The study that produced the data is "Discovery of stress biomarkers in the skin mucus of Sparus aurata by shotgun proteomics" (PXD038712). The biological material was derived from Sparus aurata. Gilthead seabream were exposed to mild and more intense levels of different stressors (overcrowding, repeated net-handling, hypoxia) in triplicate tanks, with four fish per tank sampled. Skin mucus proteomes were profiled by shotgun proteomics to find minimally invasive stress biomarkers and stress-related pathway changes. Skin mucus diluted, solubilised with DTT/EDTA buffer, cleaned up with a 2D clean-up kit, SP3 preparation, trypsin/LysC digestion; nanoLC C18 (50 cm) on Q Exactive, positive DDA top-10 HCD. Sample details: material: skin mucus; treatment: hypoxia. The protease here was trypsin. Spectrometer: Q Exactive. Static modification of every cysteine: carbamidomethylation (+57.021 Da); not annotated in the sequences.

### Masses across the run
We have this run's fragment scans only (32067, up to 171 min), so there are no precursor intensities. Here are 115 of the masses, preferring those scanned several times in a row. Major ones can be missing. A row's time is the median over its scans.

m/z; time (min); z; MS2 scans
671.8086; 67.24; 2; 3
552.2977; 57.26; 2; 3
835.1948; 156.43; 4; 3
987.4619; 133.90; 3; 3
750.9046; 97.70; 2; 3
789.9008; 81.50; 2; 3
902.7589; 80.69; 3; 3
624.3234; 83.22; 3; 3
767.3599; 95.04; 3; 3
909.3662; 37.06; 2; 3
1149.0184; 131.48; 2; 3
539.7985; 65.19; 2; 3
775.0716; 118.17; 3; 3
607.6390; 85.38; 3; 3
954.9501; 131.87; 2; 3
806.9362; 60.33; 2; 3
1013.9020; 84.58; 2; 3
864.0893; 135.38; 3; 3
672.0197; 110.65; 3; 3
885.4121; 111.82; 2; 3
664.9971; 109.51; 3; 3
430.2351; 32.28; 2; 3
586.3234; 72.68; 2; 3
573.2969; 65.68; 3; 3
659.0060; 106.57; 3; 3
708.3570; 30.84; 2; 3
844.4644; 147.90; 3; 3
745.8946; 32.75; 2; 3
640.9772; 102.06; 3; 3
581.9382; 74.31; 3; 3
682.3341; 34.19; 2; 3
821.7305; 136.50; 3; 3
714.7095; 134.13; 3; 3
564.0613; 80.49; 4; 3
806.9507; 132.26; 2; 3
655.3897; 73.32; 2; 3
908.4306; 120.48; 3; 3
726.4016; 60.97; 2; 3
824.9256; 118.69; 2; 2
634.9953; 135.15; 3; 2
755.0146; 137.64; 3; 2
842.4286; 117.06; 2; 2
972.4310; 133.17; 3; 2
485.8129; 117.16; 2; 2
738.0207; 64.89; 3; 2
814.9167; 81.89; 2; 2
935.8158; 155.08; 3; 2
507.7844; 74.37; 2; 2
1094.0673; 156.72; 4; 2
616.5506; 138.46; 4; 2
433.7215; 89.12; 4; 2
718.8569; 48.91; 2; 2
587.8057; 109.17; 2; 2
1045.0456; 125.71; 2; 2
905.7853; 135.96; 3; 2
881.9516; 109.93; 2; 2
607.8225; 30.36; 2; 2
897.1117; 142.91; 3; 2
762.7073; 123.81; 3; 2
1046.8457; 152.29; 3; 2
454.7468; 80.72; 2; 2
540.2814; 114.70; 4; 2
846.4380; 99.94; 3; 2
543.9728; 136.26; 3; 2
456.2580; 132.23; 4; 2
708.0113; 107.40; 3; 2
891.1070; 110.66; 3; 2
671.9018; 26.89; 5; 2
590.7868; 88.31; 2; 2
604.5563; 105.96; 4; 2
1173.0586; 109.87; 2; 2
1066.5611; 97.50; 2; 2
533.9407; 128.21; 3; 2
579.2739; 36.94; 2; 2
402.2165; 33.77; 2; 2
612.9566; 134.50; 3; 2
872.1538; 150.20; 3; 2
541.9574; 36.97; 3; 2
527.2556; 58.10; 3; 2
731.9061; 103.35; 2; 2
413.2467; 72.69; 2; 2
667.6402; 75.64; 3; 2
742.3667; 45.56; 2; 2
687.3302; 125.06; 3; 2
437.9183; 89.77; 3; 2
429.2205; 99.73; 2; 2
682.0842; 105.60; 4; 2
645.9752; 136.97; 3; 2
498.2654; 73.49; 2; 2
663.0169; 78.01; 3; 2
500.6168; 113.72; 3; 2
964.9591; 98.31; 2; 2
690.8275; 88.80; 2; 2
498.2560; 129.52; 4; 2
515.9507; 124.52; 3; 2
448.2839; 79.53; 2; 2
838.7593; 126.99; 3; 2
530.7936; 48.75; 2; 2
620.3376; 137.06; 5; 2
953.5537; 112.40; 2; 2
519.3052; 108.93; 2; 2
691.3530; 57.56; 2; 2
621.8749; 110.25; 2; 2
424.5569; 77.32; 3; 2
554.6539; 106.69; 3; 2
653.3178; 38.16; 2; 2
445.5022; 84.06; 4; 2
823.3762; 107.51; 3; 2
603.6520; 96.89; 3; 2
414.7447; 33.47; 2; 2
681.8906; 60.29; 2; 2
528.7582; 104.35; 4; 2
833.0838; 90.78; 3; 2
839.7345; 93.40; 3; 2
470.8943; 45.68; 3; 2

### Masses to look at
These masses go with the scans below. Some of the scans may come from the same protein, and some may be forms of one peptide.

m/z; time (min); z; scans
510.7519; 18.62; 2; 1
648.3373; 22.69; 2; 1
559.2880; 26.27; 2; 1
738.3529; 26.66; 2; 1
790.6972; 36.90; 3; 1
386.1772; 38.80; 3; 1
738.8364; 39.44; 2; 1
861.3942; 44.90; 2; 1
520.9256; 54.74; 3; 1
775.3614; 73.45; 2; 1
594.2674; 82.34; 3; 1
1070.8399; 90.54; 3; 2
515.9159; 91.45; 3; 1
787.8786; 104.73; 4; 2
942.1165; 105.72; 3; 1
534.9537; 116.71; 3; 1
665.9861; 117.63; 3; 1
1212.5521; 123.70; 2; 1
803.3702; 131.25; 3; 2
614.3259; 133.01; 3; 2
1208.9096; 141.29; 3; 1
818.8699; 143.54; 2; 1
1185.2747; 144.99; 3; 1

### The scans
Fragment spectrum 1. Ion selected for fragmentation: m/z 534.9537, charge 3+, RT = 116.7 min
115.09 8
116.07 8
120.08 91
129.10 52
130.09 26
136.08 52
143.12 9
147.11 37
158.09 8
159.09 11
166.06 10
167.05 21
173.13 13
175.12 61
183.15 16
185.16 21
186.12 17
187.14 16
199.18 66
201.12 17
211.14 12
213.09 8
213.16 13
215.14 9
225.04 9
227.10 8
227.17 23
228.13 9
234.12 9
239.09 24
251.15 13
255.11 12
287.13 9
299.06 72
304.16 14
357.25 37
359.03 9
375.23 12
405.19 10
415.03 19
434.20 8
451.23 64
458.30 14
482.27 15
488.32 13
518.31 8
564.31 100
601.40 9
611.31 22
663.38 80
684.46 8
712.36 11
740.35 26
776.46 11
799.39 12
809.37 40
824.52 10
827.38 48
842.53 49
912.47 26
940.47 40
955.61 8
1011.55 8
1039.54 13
Plausible peptides:
1. DRPIEESLVLFER (99%)
Ions assigned:
120.08: Imm-F
158.09: y1-NH3
173.13: internal SL-CO
175.12: y1
183.15: internal PI-CO
185.16: internal LV-CO
201.12: internal SL
211.14: internal PI
213.16: internal LV
255.11: b2-NH3
287.13: y2-NH3
304.16: y2
405.19: b7-H2O++
434.20: y3-NH3
451.23: y3
482.27: b4
564.31: y4
611.31: b5
663.38: y5
712.36: a6
740.35: b6
776.46: y6
799.39: a7
809.37: b7-H2O
827.38: b7
912.47: a8
940.47: b8
1011.55: a9
1039.54: b9

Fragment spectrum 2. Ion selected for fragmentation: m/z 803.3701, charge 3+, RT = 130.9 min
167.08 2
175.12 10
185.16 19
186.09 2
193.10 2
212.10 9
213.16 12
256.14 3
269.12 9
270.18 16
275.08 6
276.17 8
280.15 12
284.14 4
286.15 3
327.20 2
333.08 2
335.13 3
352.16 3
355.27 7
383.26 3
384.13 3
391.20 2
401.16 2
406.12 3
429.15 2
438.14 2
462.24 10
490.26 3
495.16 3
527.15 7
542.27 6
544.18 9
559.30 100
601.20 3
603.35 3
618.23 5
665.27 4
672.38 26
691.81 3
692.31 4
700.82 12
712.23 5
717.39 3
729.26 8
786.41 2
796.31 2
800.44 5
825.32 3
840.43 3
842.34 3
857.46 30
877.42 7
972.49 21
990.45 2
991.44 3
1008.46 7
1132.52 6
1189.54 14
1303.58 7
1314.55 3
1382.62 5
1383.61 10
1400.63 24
Plausible peptides:
1. IVGIGYNCMPNGCDGQLPWTR (99%)
Ions assigned:
175.12: y1
185.16: a2
186.09: internal GQ
212.10: internal PN
213.16: b2
256.14: internal PW-CO
269.12: internal PNG
270.18: b3
275.08: internal NC
276.17: y2
280.15: y4++
284.14: internal PW
327.20: internal VGIG
333.08: internal GCD
335.13: internal GYN
355.27: a4
383.26: b4
391.20: internal GIGY
406.12: internal NCM
429.15: internal PNGC
438.14: internal YNC
462.24: y3
495.16: internal GYNC
542.27: y4-NH3
544.18: internal PNGCD
559.30: y4
601.20: internal PNGCDG
603.35: b6
672.38: y5
691.81: y12-H2O++
692.31: y12-NH3++
700.82: y12++
717.39: b7
800.44: y6
840.43: y7-NH3
857.46: y7
877.42: b8
972.49: y8
990.45: b9-H2O
1008.46: b9
1132.52: y9
1189.54: y10
1303.58: y11
1382.62: y12-H2O
1383.61: y12-NH3
1400.63: y12

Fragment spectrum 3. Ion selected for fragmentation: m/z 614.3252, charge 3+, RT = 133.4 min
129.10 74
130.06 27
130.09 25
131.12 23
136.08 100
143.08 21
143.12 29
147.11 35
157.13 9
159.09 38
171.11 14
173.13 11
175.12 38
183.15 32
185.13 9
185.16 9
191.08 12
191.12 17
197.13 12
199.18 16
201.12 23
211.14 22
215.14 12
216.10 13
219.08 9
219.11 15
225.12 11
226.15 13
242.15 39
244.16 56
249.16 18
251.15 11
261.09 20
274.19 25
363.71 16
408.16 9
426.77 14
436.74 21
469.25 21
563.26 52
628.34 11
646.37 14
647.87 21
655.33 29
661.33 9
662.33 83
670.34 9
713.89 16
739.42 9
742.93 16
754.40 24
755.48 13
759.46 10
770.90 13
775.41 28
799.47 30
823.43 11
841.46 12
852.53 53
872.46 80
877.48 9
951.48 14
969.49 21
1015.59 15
Plausible peptides:
1. AFIHWVSQPLVCEVR (99%)
Ions assigned:
159.09: Imm-W
175.12: y1
191.12: a2
219.11: b2
274.19: y2
436.74: y7++
469.25: b4
563.26: y4
655.33: b5
662.33: y5
754.40: b6
775.41: y6
823.43: b7-H2O
872.46: y7
951.48: b8-H2O
969.49: b8

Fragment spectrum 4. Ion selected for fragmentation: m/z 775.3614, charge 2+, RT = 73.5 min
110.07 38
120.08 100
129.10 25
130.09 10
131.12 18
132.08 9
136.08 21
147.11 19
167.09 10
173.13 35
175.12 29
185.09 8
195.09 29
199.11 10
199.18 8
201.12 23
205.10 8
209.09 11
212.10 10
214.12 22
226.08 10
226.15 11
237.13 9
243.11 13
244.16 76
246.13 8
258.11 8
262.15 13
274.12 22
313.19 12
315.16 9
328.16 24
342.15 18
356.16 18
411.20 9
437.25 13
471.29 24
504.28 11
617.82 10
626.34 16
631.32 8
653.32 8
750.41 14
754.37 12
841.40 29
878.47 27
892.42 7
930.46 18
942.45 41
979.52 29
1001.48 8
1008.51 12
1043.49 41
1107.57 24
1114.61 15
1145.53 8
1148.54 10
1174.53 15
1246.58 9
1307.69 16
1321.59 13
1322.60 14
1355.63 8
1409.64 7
Plausible peptides:
1. LCQSMGELCPNLK (90%)
Ions assigned:
129.10: y1-H2O
130.09: y1-NH3
147.11: y1
246.13: a2
274.12: b2
471.29: y4
631.32: y5
930.46: y8
1043.49: y9-H2O
1148.54: y10

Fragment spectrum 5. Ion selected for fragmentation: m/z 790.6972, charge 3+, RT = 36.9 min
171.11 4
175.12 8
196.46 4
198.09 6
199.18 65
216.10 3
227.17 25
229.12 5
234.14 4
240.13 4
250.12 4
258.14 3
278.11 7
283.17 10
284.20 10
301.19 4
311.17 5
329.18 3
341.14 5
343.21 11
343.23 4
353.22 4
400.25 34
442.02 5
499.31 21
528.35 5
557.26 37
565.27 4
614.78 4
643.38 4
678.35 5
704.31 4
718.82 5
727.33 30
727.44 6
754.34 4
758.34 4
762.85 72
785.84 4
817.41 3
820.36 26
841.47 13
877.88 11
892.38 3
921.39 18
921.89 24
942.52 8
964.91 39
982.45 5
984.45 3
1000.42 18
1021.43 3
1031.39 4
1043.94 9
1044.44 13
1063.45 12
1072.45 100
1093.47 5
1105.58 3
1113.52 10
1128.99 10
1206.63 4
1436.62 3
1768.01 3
Plausible peptides:
1. ILGSASSDDAPQDNPCQDRPAR (99%)
Ions assigned:
171.11: internal LG
175.12: y1
198.09: internal GSA-H2O
199.18: a2
216.10: internal GSA
227.17: b2
240.13: internal LGS-H2O
258.14: internal LGS
284.20: b3
329.18: internal LGSA
341.14: internal PQD
343.21: y3
353.22: b4-H2O
499.31: y4
557.26: y9++
614.78: y10++
718.82: y12-NH3++
727.33: y12++
754.34: y13-NH3++
762.85: y13++
820.36: y14++
877.88: y15++
921.39: y16++
921.89: y16++ 13C
964.91: y17++
982.45: y8-NH3
1000.42: y18++
1043.94: y19++
1044.44: y19++ 13C
1063.45: y20-H2O++
1072.45: y20++
1113.52: y9
1128.99: y21++
1436.62: y12-NH3

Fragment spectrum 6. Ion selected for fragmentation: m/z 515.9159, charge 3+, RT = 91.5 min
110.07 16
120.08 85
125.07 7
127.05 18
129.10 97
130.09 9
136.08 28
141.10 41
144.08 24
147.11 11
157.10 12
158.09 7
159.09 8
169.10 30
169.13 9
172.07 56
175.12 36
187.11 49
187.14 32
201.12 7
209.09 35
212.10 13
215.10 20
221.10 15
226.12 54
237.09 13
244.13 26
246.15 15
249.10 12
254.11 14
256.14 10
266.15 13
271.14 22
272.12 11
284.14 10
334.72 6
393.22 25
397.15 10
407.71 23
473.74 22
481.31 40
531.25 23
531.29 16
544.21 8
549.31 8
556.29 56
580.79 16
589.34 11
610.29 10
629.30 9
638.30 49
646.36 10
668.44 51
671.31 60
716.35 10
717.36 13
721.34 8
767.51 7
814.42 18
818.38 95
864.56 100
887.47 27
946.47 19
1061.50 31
Plausible peptides:
1. NGVDVDKFDYFAR (75%)
Ions assigned:
120.08: Imm-F
129.10: internal GV-CO
136.08: Imm-Y
144.08: a2
157.10: internal GV
158.09: y1-NH3
172.07: b2
175.12: y1
187.11: internal VD-CO
215.10: internal VD
244.13: internal DK
246.15: y2
254.11: b3-NH3
271.14: b3
272.12: internal GVD
393.22: y3
473.74: y7++
531.25: y8++
556.29: y4
580.79: y9++
629.30: y10-H2O++
638.30: y10++
671.31: y5
716.35: y12++
818.38: y6
946.47: y7
1061.50: y8

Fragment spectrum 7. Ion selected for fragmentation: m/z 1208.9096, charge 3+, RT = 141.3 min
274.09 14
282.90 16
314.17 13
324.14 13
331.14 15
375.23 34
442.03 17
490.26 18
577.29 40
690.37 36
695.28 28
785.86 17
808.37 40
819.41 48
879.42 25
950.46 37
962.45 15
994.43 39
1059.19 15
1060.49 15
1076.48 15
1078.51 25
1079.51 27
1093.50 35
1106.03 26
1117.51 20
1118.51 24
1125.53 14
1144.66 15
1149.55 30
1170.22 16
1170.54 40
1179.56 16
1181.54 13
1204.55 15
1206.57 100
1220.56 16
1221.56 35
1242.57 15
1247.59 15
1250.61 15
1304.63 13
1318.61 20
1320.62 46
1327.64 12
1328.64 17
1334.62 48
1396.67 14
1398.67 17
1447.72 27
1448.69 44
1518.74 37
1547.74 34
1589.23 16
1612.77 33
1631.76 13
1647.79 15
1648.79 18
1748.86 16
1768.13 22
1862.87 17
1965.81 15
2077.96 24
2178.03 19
Plausible peptides:
1. WHENQIADVQVQVSQNTEALQGAQMEISDLSR (90%)
Ions assigned:
314.17: internal EAL
324.14: b2
331.14: internal AQM
375.23: y3
490.26: y4
577.29: y5
690.37: y6
695.28: b5
808.37: b6
819.41: y7
879.42: b7
950.46: y8
994.43: b8
1060.49: y9-H2O
1076.48: b9-NH3
1078.51: y9
1079.51: y9 13C
1093.50: b9
1149.55: y10
1206.57: y11
1221.56: b10
1320.62: b11
1334.62: y12
1447.72: y13
1448.69: b12
1518.74: y14
1547.74: b13
1647.79: y15
1648.79: y15 13C
1748.86: y16
1862.87: y17
2077.96: y19

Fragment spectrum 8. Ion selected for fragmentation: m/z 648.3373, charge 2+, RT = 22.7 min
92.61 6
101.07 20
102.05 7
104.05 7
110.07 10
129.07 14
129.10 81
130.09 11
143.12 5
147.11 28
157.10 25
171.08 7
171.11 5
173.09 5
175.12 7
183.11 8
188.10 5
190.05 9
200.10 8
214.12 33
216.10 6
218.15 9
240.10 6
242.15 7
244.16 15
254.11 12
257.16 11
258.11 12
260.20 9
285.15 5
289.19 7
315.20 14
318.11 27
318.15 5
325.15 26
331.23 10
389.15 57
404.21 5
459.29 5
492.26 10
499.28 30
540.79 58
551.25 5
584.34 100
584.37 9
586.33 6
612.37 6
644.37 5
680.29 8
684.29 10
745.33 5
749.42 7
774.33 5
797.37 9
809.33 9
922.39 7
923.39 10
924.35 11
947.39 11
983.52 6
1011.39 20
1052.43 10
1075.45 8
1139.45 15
Plausible peptides:
1. SSTAAEHIPSPAK (90%)
Ions assigned:
102.05: Imm-E
110.07: Imm-H
129.10: y1-H2O
130.09: y1-NH3
147.11: y1
218.15: y2
258.11: b3-H2O
315.20: y3
499.28: y5
612.37: y6
684.29: b7
749.42: y7
797.37: b8
Probable second peptide in the scan: GVGASDEEM[Oxidation]DAAK, charge 2, m/z 648.27; its peaks: b2 157.10, b3 214.12, b4 285.15, y3 289.19, y4 404.21, y5 551.25, y6 680.29, y7 809.33, y8 924.35, y9 1011.39, y11 1139.45

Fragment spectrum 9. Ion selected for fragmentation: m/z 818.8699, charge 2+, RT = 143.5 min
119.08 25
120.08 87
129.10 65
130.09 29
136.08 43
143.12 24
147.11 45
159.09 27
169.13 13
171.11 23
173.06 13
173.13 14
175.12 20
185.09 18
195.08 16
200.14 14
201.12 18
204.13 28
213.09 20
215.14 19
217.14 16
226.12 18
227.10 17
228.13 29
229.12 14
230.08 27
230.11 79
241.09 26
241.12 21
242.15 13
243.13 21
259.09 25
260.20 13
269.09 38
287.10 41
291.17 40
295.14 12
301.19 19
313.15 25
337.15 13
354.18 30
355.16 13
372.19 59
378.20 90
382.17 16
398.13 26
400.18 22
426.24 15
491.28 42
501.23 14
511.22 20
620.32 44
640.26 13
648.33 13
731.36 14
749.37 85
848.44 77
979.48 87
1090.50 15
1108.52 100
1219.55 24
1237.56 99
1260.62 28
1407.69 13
Plausible peptides:
1. GDGGLEEMVEELSSGK (99%)
Ions assigned:
129.10: y1-H2O
130.09: y1-NH3
143.12: internal GL-CO
147.11: y1
171.11: internal GL
173.06: b2
173.13: internal LS-CO
201.12: internal LS
204.13: y2
215.14: internal LE-CO
228.13: internal GGL
229.12: internal VE
230.08: b3
243.13: internal LE
259.09: internal EE
269.09: b4-H2O
287.10: b4
291.17: y3
372.19: a5
378.20: y4
382.17: b5-H2O
400.18: b5
491.28: y5
511.22: b6-H2O
620.32: y6
640.26: b7-H2O
731.36: y7-H2O
749.37: y7
848.44: y8
979.48: y9
1090.50: y10-H2O
1108.52: y10
1219.55: y11-H2O
1237.56: y11

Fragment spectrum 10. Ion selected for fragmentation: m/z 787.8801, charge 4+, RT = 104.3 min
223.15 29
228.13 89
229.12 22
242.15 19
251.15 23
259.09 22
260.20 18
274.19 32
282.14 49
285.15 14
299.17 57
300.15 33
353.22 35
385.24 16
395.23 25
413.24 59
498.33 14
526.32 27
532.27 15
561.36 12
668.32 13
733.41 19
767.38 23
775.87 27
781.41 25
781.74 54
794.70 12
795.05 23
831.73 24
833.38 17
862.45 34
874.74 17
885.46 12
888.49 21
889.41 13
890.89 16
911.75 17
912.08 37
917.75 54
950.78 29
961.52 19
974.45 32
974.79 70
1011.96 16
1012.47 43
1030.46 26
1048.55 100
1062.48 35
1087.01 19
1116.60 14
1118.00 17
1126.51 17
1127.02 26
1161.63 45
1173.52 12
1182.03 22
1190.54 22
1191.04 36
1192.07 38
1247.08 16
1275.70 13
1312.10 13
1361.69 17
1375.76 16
Plausible peptides:
1. INAVEEIQQTNKDDFWSQAQRDEEVR (99%)
Ions assigned:
228.13: b2
274.19: y2
282.14: b3-NH3
285.15: internal NAV
299.17: b3
300.15: internal AVE
532.27: y4
775.87: y12++
831.73: y20+++
833.38: y13++
874.74: y21+++
890.89: y14++
917.75: y22+++
950.78: y23+++
974.45: y24+++
974.79: y24+++ 13C
1011.96: y16++
1012.47: y25+++
1062.48: y17++
1118.00: y18-NH3++
1126.51: y18++
1127.02: y18++ 13C
1182.03: y19-NH3++
1190.54: y19++
1191.04: y19++ 13C
1247.08: y20++

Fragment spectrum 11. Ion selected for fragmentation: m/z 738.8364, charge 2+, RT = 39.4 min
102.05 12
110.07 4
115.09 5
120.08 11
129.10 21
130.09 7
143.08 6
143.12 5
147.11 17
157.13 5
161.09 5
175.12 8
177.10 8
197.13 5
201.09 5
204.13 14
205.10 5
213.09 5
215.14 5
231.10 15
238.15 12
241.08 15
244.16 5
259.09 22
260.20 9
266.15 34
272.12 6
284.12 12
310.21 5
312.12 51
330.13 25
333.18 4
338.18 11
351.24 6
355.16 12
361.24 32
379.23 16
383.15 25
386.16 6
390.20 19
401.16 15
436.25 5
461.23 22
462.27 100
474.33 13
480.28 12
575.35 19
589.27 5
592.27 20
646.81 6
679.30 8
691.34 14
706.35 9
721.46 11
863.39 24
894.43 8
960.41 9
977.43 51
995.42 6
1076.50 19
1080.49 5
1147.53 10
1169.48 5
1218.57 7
Plausible peptides:
1. EEAAVNGDVMAGEGK (99%)
Ions assigned:
102.05: a1
115.09: internal AA-CO
129.10: y1-H2O
130.09: y1-NH3
143.08: internal AA
147.11: y1
201.09: internal EA
204.13: y2
231.10: a2
241.08: b2-H2O
259.09: b2
272.12: internal EAA
312.12: b3-H2O
330.13: b3
333.18: y3
383.15: b4-H2O
386.16: internal VNGD
390.20: y4
401.16: b4
461.23: y5
592.27: y6
691.34: y7
863.39: y9
960.41: y10-NH3
977.43: y10
1076.50: y11
1147.53: y12
1218.57: y13

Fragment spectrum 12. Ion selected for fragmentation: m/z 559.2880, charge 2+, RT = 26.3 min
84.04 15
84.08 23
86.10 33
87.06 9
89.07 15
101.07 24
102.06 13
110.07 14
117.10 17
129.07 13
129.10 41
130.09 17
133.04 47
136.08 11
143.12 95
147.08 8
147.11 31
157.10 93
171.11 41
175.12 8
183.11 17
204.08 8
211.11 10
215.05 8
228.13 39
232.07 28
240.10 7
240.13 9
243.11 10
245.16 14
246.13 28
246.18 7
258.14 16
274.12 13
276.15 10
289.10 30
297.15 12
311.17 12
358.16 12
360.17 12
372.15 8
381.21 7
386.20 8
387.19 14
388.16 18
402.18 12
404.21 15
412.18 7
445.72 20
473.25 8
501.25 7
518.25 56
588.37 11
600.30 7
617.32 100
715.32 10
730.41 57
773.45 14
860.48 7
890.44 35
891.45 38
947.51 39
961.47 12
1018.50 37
Plausible peptides:
1. VGACIVNQEK (99%)
Ions assigned:
84.04: Imm-E-H2O
84.08: Imm-K-NH3
86.10: Imm-L/I
87.06: Imm-N
101.07: Imm-Q
102.06: Imm-E
129.07: internal GA
129.10: a2
130.09: y1-NH3
133.04: Imm-C(cam)
147.11: y1
157.10: b2
204.08: internal AC-CO
228.13: b3
232.07: internal AC
243.11: internal NQ
246.13: internal CI-CO
258.14: y2-H2O
274.12: internal CI
276.15: y2
289.10: internal GAC
360.17: a4
372.15: internal NQE
386.20: y3-H2O
387.19: y3-NH3
388.16: b4
402.18: internal GACI
404.21: y3
445.72: y7++
473.25: a5
501.25: b5
518.25: y4
600.30: y5-NH3
617.32: y5
730.41: y6
890.44: y7
961.47: y8
1018.50: y9

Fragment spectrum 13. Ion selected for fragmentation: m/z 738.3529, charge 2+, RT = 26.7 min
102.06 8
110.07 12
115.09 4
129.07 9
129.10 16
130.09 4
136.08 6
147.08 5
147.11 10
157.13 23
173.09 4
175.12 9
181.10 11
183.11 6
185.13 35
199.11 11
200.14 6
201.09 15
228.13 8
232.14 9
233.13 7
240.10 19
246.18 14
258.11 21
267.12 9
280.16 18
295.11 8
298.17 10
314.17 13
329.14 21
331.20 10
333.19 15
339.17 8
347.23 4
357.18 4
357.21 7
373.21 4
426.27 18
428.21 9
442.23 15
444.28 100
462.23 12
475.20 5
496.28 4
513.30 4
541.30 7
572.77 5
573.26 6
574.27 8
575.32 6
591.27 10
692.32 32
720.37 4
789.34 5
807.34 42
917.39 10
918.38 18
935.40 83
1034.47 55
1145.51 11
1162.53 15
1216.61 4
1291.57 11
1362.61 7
Plausible peptides:
1. IAEQVQDTEETGR (99%)
Ions assigned:
102.06: Imm-E
157.13: a2
173.09: internal AE-CO
175.12: y1
185.13: b2
200.14: internal QV-CO
201.09: internal AE
228.13: internal QV
232.14: y2
240.10: internal EQ-H2O
258.11: internal EQ
314.17: b3
329.14: internal AEQ
333.19: y3
339.17: internal EQV-H2O
357.18: internal EQV
428.21: internal AEQV
442.23: b4
462.23: y4
513.30: a5
541.30: b5
572.77: y10-H2O++
573.26: y5-H2O
591.27: y5
692.32: y6
789.34: y7-H2O
807.34: y7
917.39: y8-H2O
918.38: y8-NH3
935.40: y8
1034.47: y9
1145.51: y10-NH3
1162.53: y10
1291.57: y11
1362.61: y12

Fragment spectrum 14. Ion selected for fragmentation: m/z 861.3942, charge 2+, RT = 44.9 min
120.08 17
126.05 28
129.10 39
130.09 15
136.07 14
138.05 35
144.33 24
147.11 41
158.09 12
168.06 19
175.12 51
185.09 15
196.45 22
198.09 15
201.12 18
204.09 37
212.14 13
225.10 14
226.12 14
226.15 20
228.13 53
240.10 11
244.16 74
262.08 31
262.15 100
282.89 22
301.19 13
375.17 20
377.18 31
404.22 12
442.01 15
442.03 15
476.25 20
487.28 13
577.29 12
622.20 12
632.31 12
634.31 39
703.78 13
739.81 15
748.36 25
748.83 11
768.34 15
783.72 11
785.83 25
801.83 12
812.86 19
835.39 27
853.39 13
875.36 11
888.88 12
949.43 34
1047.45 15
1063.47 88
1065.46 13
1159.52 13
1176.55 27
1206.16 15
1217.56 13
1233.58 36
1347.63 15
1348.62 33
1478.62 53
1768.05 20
Plausible peptides:
1. INM[Oxidation]NGINNSNGTVDSR (99%)
Ions assigned:
158.09: y1-NH3
175.12: y1
228.13: b2
262.15: y2
375.17: b3
377.18: y3
476.25: y4
577.29: y5
634.31: y6
748.36: y7
835.39: y8
949.43: y9
1063.47: y10
1159.52: y11-NH3
1176.55: y11
1233.58: y12
1347.63: y13

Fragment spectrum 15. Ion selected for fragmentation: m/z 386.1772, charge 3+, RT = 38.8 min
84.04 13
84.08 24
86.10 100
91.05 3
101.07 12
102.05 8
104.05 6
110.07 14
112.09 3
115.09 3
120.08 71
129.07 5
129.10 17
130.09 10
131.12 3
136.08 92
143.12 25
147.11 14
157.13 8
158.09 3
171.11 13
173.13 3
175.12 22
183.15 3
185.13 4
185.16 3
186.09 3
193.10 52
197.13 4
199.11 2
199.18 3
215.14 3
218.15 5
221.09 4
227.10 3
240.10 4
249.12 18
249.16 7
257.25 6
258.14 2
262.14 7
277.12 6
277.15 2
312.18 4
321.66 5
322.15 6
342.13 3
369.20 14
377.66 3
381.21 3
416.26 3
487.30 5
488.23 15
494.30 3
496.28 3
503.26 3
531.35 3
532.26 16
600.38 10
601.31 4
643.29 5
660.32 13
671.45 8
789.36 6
Plausible peptides:
1. GYFEQYGHR (99%)
Ions assigned:
84.04: Imm-E-H2O
101.07: Imm-Q
102.05: Imm-E
110.07: Imm-H
112.09: Imm-R-NH3
120.08: Imm-F
136.08: Imm-Y
158.09: y1-NH3
175.12: y1
193.10: a2
221.09: b2
249.12: internal FE-CO
277.12: internal FE
312.18: y2
322.15: y5-NH3++
369.20: y3
532.26: y4
643.29: y5-NH3
660.32: y5
789.36: y6

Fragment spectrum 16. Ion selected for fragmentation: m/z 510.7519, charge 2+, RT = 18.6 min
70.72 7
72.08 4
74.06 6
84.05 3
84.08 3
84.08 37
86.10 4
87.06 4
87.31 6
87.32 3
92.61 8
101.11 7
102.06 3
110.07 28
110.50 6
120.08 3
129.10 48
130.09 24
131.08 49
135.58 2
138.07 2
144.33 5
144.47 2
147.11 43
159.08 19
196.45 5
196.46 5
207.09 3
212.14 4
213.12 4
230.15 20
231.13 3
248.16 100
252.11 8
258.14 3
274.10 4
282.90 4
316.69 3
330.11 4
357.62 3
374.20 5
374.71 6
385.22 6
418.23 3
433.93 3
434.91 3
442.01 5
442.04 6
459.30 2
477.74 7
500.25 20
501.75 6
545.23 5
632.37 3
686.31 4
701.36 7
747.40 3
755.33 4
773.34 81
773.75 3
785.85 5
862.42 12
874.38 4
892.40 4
Plausible peptides:
1. SADDRLDTK (99%)
Ions assigned:
74.06: Imm-T
84.08: Imm-K-NH3
86.10: Imm-L/I
101.11: Imm-K
129.10: y1-H2O
130.09: y1-NH3
131.08: a2
147.11: y1
159.08: b2
230.15: y2-H2O
231.13: y2-NH3
248.16: y2
274.10: b3
316.69: y5++
374.20: y6++
385.22: internal DRL
500.25: internal DDRL
501.75: p-H2O++
545.23: b5
632.37: y5
747.40: y6
755.33: b7-H2O
773.34: b7
862.42: y7

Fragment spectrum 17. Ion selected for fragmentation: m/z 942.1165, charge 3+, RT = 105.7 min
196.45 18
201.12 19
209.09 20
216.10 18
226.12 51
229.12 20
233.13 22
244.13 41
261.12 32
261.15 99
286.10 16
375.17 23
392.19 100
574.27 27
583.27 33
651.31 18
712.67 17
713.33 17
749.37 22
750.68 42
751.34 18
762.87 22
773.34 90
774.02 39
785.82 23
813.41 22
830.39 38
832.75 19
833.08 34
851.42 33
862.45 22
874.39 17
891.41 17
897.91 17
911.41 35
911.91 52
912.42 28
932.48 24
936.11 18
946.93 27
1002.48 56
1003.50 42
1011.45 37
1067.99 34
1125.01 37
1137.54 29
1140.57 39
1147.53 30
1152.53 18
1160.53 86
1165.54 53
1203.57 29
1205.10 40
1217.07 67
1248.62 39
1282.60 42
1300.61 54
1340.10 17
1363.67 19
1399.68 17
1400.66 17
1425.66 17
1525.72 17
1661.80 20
Plausible peptides:
1. SADDRLDTKYPYVCHAELNAIMNK (99%)
Ions assigned:
201.12: internal LD-CO
229.12: internal LD
233.13: internal YP-CO
244.13: y2-NH3
261.12: internal YP
261.15: y2
375.17: y3-NH3
392.19: y3
574.27: b10-H2O++
583.27: b10++
713.33: b12++
762.87: b13++
773.34: b7
830.39: y14++
874.39: b8
911.41: b15++
911.91: b15++ 13C
932.48: y8
936.11: p-H2O+++
946.93: b16++
1002.48: b9
1011.45: b17++
1067.99: b18++
1125.01: b19++
1137.54: a10
1140.57: y10
1147.53: b10-H2O
1160.53: b20++
1165.54: b10
1217.07: b21++
1282.60: b22++
1300.61: y11
1399.68: y12
1425.66: b12

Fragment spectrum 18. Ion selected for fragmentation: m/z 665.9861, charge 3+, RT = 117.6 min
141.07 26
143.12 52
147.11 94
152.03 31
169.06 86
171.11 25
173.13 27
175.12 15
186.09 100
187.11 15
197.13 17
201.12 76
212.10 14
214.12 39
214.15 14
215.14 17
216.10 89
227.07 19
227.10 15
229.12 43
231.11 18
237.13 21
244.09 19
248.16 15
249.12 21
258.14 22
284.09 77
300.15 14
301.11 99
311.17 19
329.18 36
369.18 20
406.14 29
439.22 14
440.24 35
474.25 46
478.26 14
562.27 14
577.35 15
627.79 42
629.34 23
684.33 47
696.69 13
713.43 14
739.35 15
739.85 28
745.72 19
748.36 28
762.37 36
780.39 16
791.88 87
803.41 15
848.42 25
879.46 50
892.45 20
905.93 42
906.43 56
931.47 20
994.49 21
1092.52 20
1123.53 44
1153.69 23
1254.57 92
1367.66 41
Plausible peptides:
1. GQDLSQIMEDVRANYEK (99%)
Ions assigned:
147.11: y1
169.06: b2-NH3
173.13: internal LS-CO
186.09: b2
201.12: internal LS
216.10: internal SQ
229.12: internal DL
244.09: internal QD
258.14: y2-H2O
284.09: b3-NH3
301.11: b3
311.17: internal LSQ-H2O
329.18: internal LSQ
439.22: y3
440.24: y7++
562.27: y9++
627.79: y10++
684.33: y11++
739.35: y12-H2O++
739.85: y12-NH3++
748.36: y12++
780.39: y6
791.88: y13++
848.42: y14++
879.46: y7
905.93: y15++
906.43: y15++ 13C
994.49: y8
1123.53: y9
1254.57: y10
1367.66: y11

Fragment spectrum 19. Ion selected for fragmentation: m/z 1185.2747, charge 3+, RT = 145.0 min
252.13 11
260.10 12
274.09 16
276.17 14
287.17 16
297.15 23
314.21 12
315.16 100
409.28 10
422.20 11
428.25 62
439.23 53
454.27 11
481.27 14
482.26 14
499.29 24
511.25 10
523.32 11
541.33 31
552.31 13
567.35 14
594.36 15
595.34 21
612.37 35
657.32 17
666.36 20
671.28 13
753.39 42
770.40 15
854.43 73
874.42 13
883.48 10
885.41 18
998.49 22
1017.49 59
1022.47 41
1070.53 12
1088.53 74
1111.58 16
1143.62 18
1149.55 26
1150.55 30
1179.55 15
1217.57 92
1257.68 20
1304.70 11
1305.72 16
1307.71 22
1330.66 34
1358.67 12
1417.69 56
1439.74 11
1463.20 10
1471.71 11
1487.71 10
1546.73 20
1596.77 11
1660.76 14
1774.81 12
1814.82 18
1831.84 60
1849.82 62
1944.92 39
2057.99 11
Plausible peptides:
1. NSLLLAPMPTASTAQILGNNESIEAYTSNIYTR (90%)
Ions assigned:
276.17: y2
287.17: a3
297.15: b3-H2O
314.21: internal SLL
315.16: b3
422.20: y3-NH3
428.25: b4
439.23: y3
523.32: b5-H2O
541.33: b5
552.31: y4
594.36: b6-H2O
595.34: b6-NH3
612.37: b6
657.32: y11-NH3++
666.36: y5
753.39: y6
854.43: y7
1017.49: y8
1070.53: y9-H2O
1088.53: y9
1217.57: y10
1330.66: y11
1417.69: y12
1463.20: y27-NH3++
1471.71: y27++
1546.73: y13
1660.76: y14
1774.81: y15
1814.82: y16-NH3
1831.84: y16
1944.92: y17
2057.99: y18

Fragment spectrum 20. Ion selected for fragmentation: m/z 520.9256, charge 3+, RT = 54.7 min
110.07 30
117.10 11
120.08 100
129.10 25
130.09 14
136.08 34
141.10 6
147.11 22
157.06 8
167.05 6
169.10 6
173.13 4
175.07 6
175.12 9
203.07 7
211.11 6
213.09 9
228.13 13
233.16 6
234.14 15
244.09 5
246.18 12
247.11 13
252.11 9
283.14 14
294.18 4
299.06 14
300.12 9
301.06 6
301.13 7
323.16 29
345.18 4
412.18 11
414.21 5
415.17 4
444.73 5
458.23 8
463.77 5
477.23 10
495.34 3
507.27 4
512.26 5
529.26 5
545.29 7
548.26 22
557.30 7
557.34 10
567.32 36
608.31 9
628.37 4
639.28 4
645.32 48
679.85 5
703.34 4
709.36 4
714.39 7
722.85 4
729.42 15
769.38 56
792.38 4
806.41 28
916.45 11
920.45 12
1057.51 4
Plausible peptides:
1. SDVRVPDFPANESK (99%)
Ions assigned:
120.08: Imm-F
129.10: y1-H2O
130.09: y1-NH3
141.10: internal PA-CO
147.11: y1
169.10: internal PA
175.07: a2
203.07: b2
213.09: internal PD
234.14: y2
244.09: internal NE
323.16: y6++
345.18: y3-H2O
412.18: internal PANE
458.23: b4
477.23: y4
548.26: y5
557.30: b5
645.32: y6
679.85: y12++
769.38: b7
792.38: y7
916.45: b8

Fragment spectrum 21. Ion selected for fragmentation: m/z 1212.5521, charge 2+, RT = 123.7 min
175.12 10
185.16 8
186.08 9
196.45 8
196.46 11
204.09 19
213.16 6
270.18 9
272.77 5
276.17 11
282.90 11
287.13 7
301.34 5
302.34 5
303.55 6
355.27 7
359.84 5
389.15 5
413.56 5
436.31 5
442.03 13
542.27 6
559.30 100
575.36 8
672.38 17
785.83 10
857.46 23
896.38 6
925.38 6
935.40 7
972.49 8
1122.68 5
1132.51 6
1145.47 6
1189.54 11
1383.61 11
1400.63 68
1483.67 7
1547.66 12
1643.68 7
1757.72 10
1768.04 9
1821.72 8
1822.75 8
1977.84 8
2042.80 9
Relative to scan 2, this peptide measures about 16.00 Da heavier. Recurring here: scan 2's y2, y4, y5, y7, y8, y9, y10 and y12.
Plausible peptides:
1. IVGIGYNCM[Oxidation]PNGCDGQLPWTR (99%)
Ions assigned:
175.12: y1
185.16: a2
213.16: b2
270.18: b3
276.17: y2
542.27: y4-NH3
559.30: y4
672.38: y5
857.46: y7
972.49: y8
1132.51: y9
1189.54: y10
1383.61: y12-NH3
1400.63: y12
1483.67: y13-CH4SO
1547.66: y13
1821.72: y15

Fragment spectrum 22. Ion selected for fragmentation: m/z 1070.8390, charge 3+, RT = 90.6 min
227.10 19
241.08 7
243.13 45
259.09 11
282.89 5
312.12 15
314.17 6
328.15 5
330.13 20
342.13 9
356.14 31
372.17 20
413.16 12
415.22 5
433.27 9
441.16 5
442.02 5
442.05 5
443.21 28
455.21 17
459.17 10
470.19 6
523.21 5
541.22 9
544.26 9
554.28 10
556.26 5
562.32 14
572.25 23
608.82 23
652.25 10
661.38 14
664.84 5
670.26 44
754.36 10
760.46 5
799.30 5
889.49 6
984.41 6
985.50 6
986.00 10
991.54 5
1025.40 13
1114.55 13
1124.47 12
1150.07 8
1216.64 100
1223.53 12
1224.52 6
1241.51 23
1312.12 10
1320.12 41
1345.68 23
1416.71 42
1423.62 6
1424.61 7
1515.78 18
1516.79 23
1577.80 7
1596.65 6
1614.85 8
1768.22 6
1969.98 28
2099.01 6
Plausible peptides:
1. LEEAEPDEAGAEPEEVVAEPETEVVESAKK (99%)
Ions assigned:
227.10: internal EP
241.08: internal EE-H2O
243.13: b2
259.09: internal EE
312.12: internal EEA-H2O
328.15: internal PET
330.13: internal EEA
342.13: internal EPD
356.14: internal EPE
372.17: b3
413.16: internal AEPD
415.22: a4
433.27: y4
443.21: b4
455.21: internal PEEV
459.17: internal EEAE
470.19: internal PDEAG
541.22: internal PDEAGA
544.26: a5
554.28: internal PEEVV
556.26: internal PETEV
562.32: y5
572.25: b5
608.82: y11++
661.38: y6
760.46: y7
889.49: y8
984.41: b9
985.50: y18++
986.00: y18++ 13C
1216.64: y11
1241.51: b12
1320.12: y25++
1345.68: y12
1416.71: y13
1515.78: y14
1516.79: y14 13C
1596.65: b15
1614.85: y15
1969.98: y18

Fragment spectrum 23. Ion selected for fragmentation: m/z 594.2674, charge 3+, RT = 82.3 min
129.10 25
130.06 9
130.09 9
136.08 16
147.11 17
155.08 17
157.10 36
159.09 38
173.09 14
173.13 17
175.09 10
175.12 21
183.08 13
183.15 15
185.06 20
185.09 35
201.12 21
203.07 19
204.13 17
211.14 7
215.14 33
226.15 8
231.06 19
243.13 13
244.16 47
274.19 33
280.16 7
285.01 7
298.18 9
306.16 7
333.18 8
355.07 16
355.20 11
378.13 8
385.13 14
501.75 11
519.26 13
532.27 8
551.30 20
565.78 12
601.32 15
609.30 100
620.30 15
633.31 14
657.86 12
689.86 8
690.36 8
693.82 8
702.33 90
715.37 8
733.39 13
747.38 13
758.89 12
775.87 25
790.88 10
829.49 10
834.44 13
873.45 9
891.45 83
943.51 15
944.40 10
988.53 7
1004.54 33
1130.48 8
Relative to scan 10, this peptide measures about 1367.71 Da lighter. Shared peaks include scan 10's y2, y4 and y12++.
Plausible peptides:
1. DDFWSQAQRDEEVR (99%)
Ions assigned:
159.09: Imm-W
175.12: y1
203.07: a2
231.06: b2
274.19: y2
378.13: b3
501.75: y8++
532.27: y4
565.78: y9++
609.30: y10++
693.82: y11-NH3++
702.33: y11++
775.87: y12++
Probable second peptide in the scan: SPIGTLTWEGK, charge 2, m/z 594.82; its peaks: y1 147.11, b2 185.09, y2 204.13, b3 298.18, y3 333.18, b4 355.20, y4 519.26, y5 620.30, y6 733.39, y7 834.44, y8 891.45, y9 1004.54

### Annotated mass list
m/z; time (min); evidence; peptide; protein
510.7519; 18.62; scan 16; SADDRLDTK; Deoxycytidylate deaminase (A0A671W2G8)
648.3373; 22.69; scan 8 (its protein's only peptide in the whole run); SSTAAEHIPSPAK; HMGCS1 (rests on one peptide)
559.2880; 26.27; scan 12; VGACIVNQEK; Deoxycytidylate deaminase (A0A671W2G8)
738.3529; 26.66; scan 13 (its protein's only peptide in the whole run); IAEQVQDTEETGR; MMS19 (rests on one peptide)
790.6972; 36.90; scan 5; ILGSASSDDAPQDNPCQDRPAR; SZRD1
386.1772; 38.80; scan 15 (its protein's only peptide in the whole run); GYFEQYGHR; GFUS (rests on one peptide)
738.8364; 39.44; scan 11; EEAAVNGDVMAGEGK; QARS1
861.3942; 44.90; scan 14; INM[Oxidation]NGINNSNGTVDSR; UBE2V2
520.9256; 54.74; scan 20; SDVRVPDFPANESK; QARS1
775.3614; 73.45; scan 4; LCQSMGELCPNLK; COG1
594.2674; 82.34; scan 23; DDFWSQAQRDEEVR; Drebrin-like a (A0A671VT34)
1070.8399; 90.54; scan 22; LEEAEPDEAGAEPEEVVAEPETEVVESAKK; dkc1
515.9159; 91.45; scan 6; NGVDVDKFDYFAR (uncertain); -
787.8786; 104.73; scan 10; INAVEEIQQTNKDDFWSQAQRDEEVR; Drebrin-like a (A0A671VT34)
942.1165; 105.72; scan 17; SADDRLDTKYPYVCHAELNAIMNK; Deoxycytidylate deaminase (A0A671W2G8)
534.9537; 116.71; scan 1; DRPIEESLVLFER; QARS1
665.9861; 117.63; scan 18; GQDLSQIMEDVRANYEK; Keratin 18b (A0A671XAV3) (or a close relative)
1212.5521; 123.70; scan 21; IVGIGYNCM[Oxidation]PNGCDGQLPWTR; Deoxycytidylate deaminase (A0A671W2G8)
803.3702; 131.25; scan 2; IVGIGYNCMPNGCDGQLPWTR; Deoxycytidylate deaminase (A0A671W2G8)
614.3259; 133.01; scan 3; AFIHWVSQPLVCEVR; QARS1
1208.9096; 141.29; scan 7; WHENQIADVQVQVSQNTEALQGAQMEISDLSR; Keratin 18b (A0A671XAV3) (or a close relative)
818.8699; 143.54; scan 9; GDGGLEEMVEELSSGK; Drebrin-like a (A0A671VT34)
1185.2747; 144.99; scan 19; NSLLLAPMPTASTAQILGNNESIEAYTSNIYTR; RRM1

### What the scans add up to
- Scans 1, 3, 11 and 20: 4 peptides of Glutamine--tRNA ligase (QARS1, A0A671WX03). These scans cover residues 203-217, 376-388, 587-600 and 675-689 of its 774 residues.
- Scans 2, 12, 16, 17 and 21: 4 peptides of Deoxycytidylate deaminase (LOC115581070, A0A671W2G8). These scans cover residues 22-31 and 33-77 of its 141 residues.
- Scans 7 and 18: 2 peptides of Keratin 18b (LOC115584132, A0A671XAV3). These scans cover residues 251-267 and 279-310 of its 411 residues.
- Scans 9, 10 and 23: 3 peptides of Drebrin-like a (A0A671VT34). These scans cover residues 46-61 and 164-189 of its 379 residues.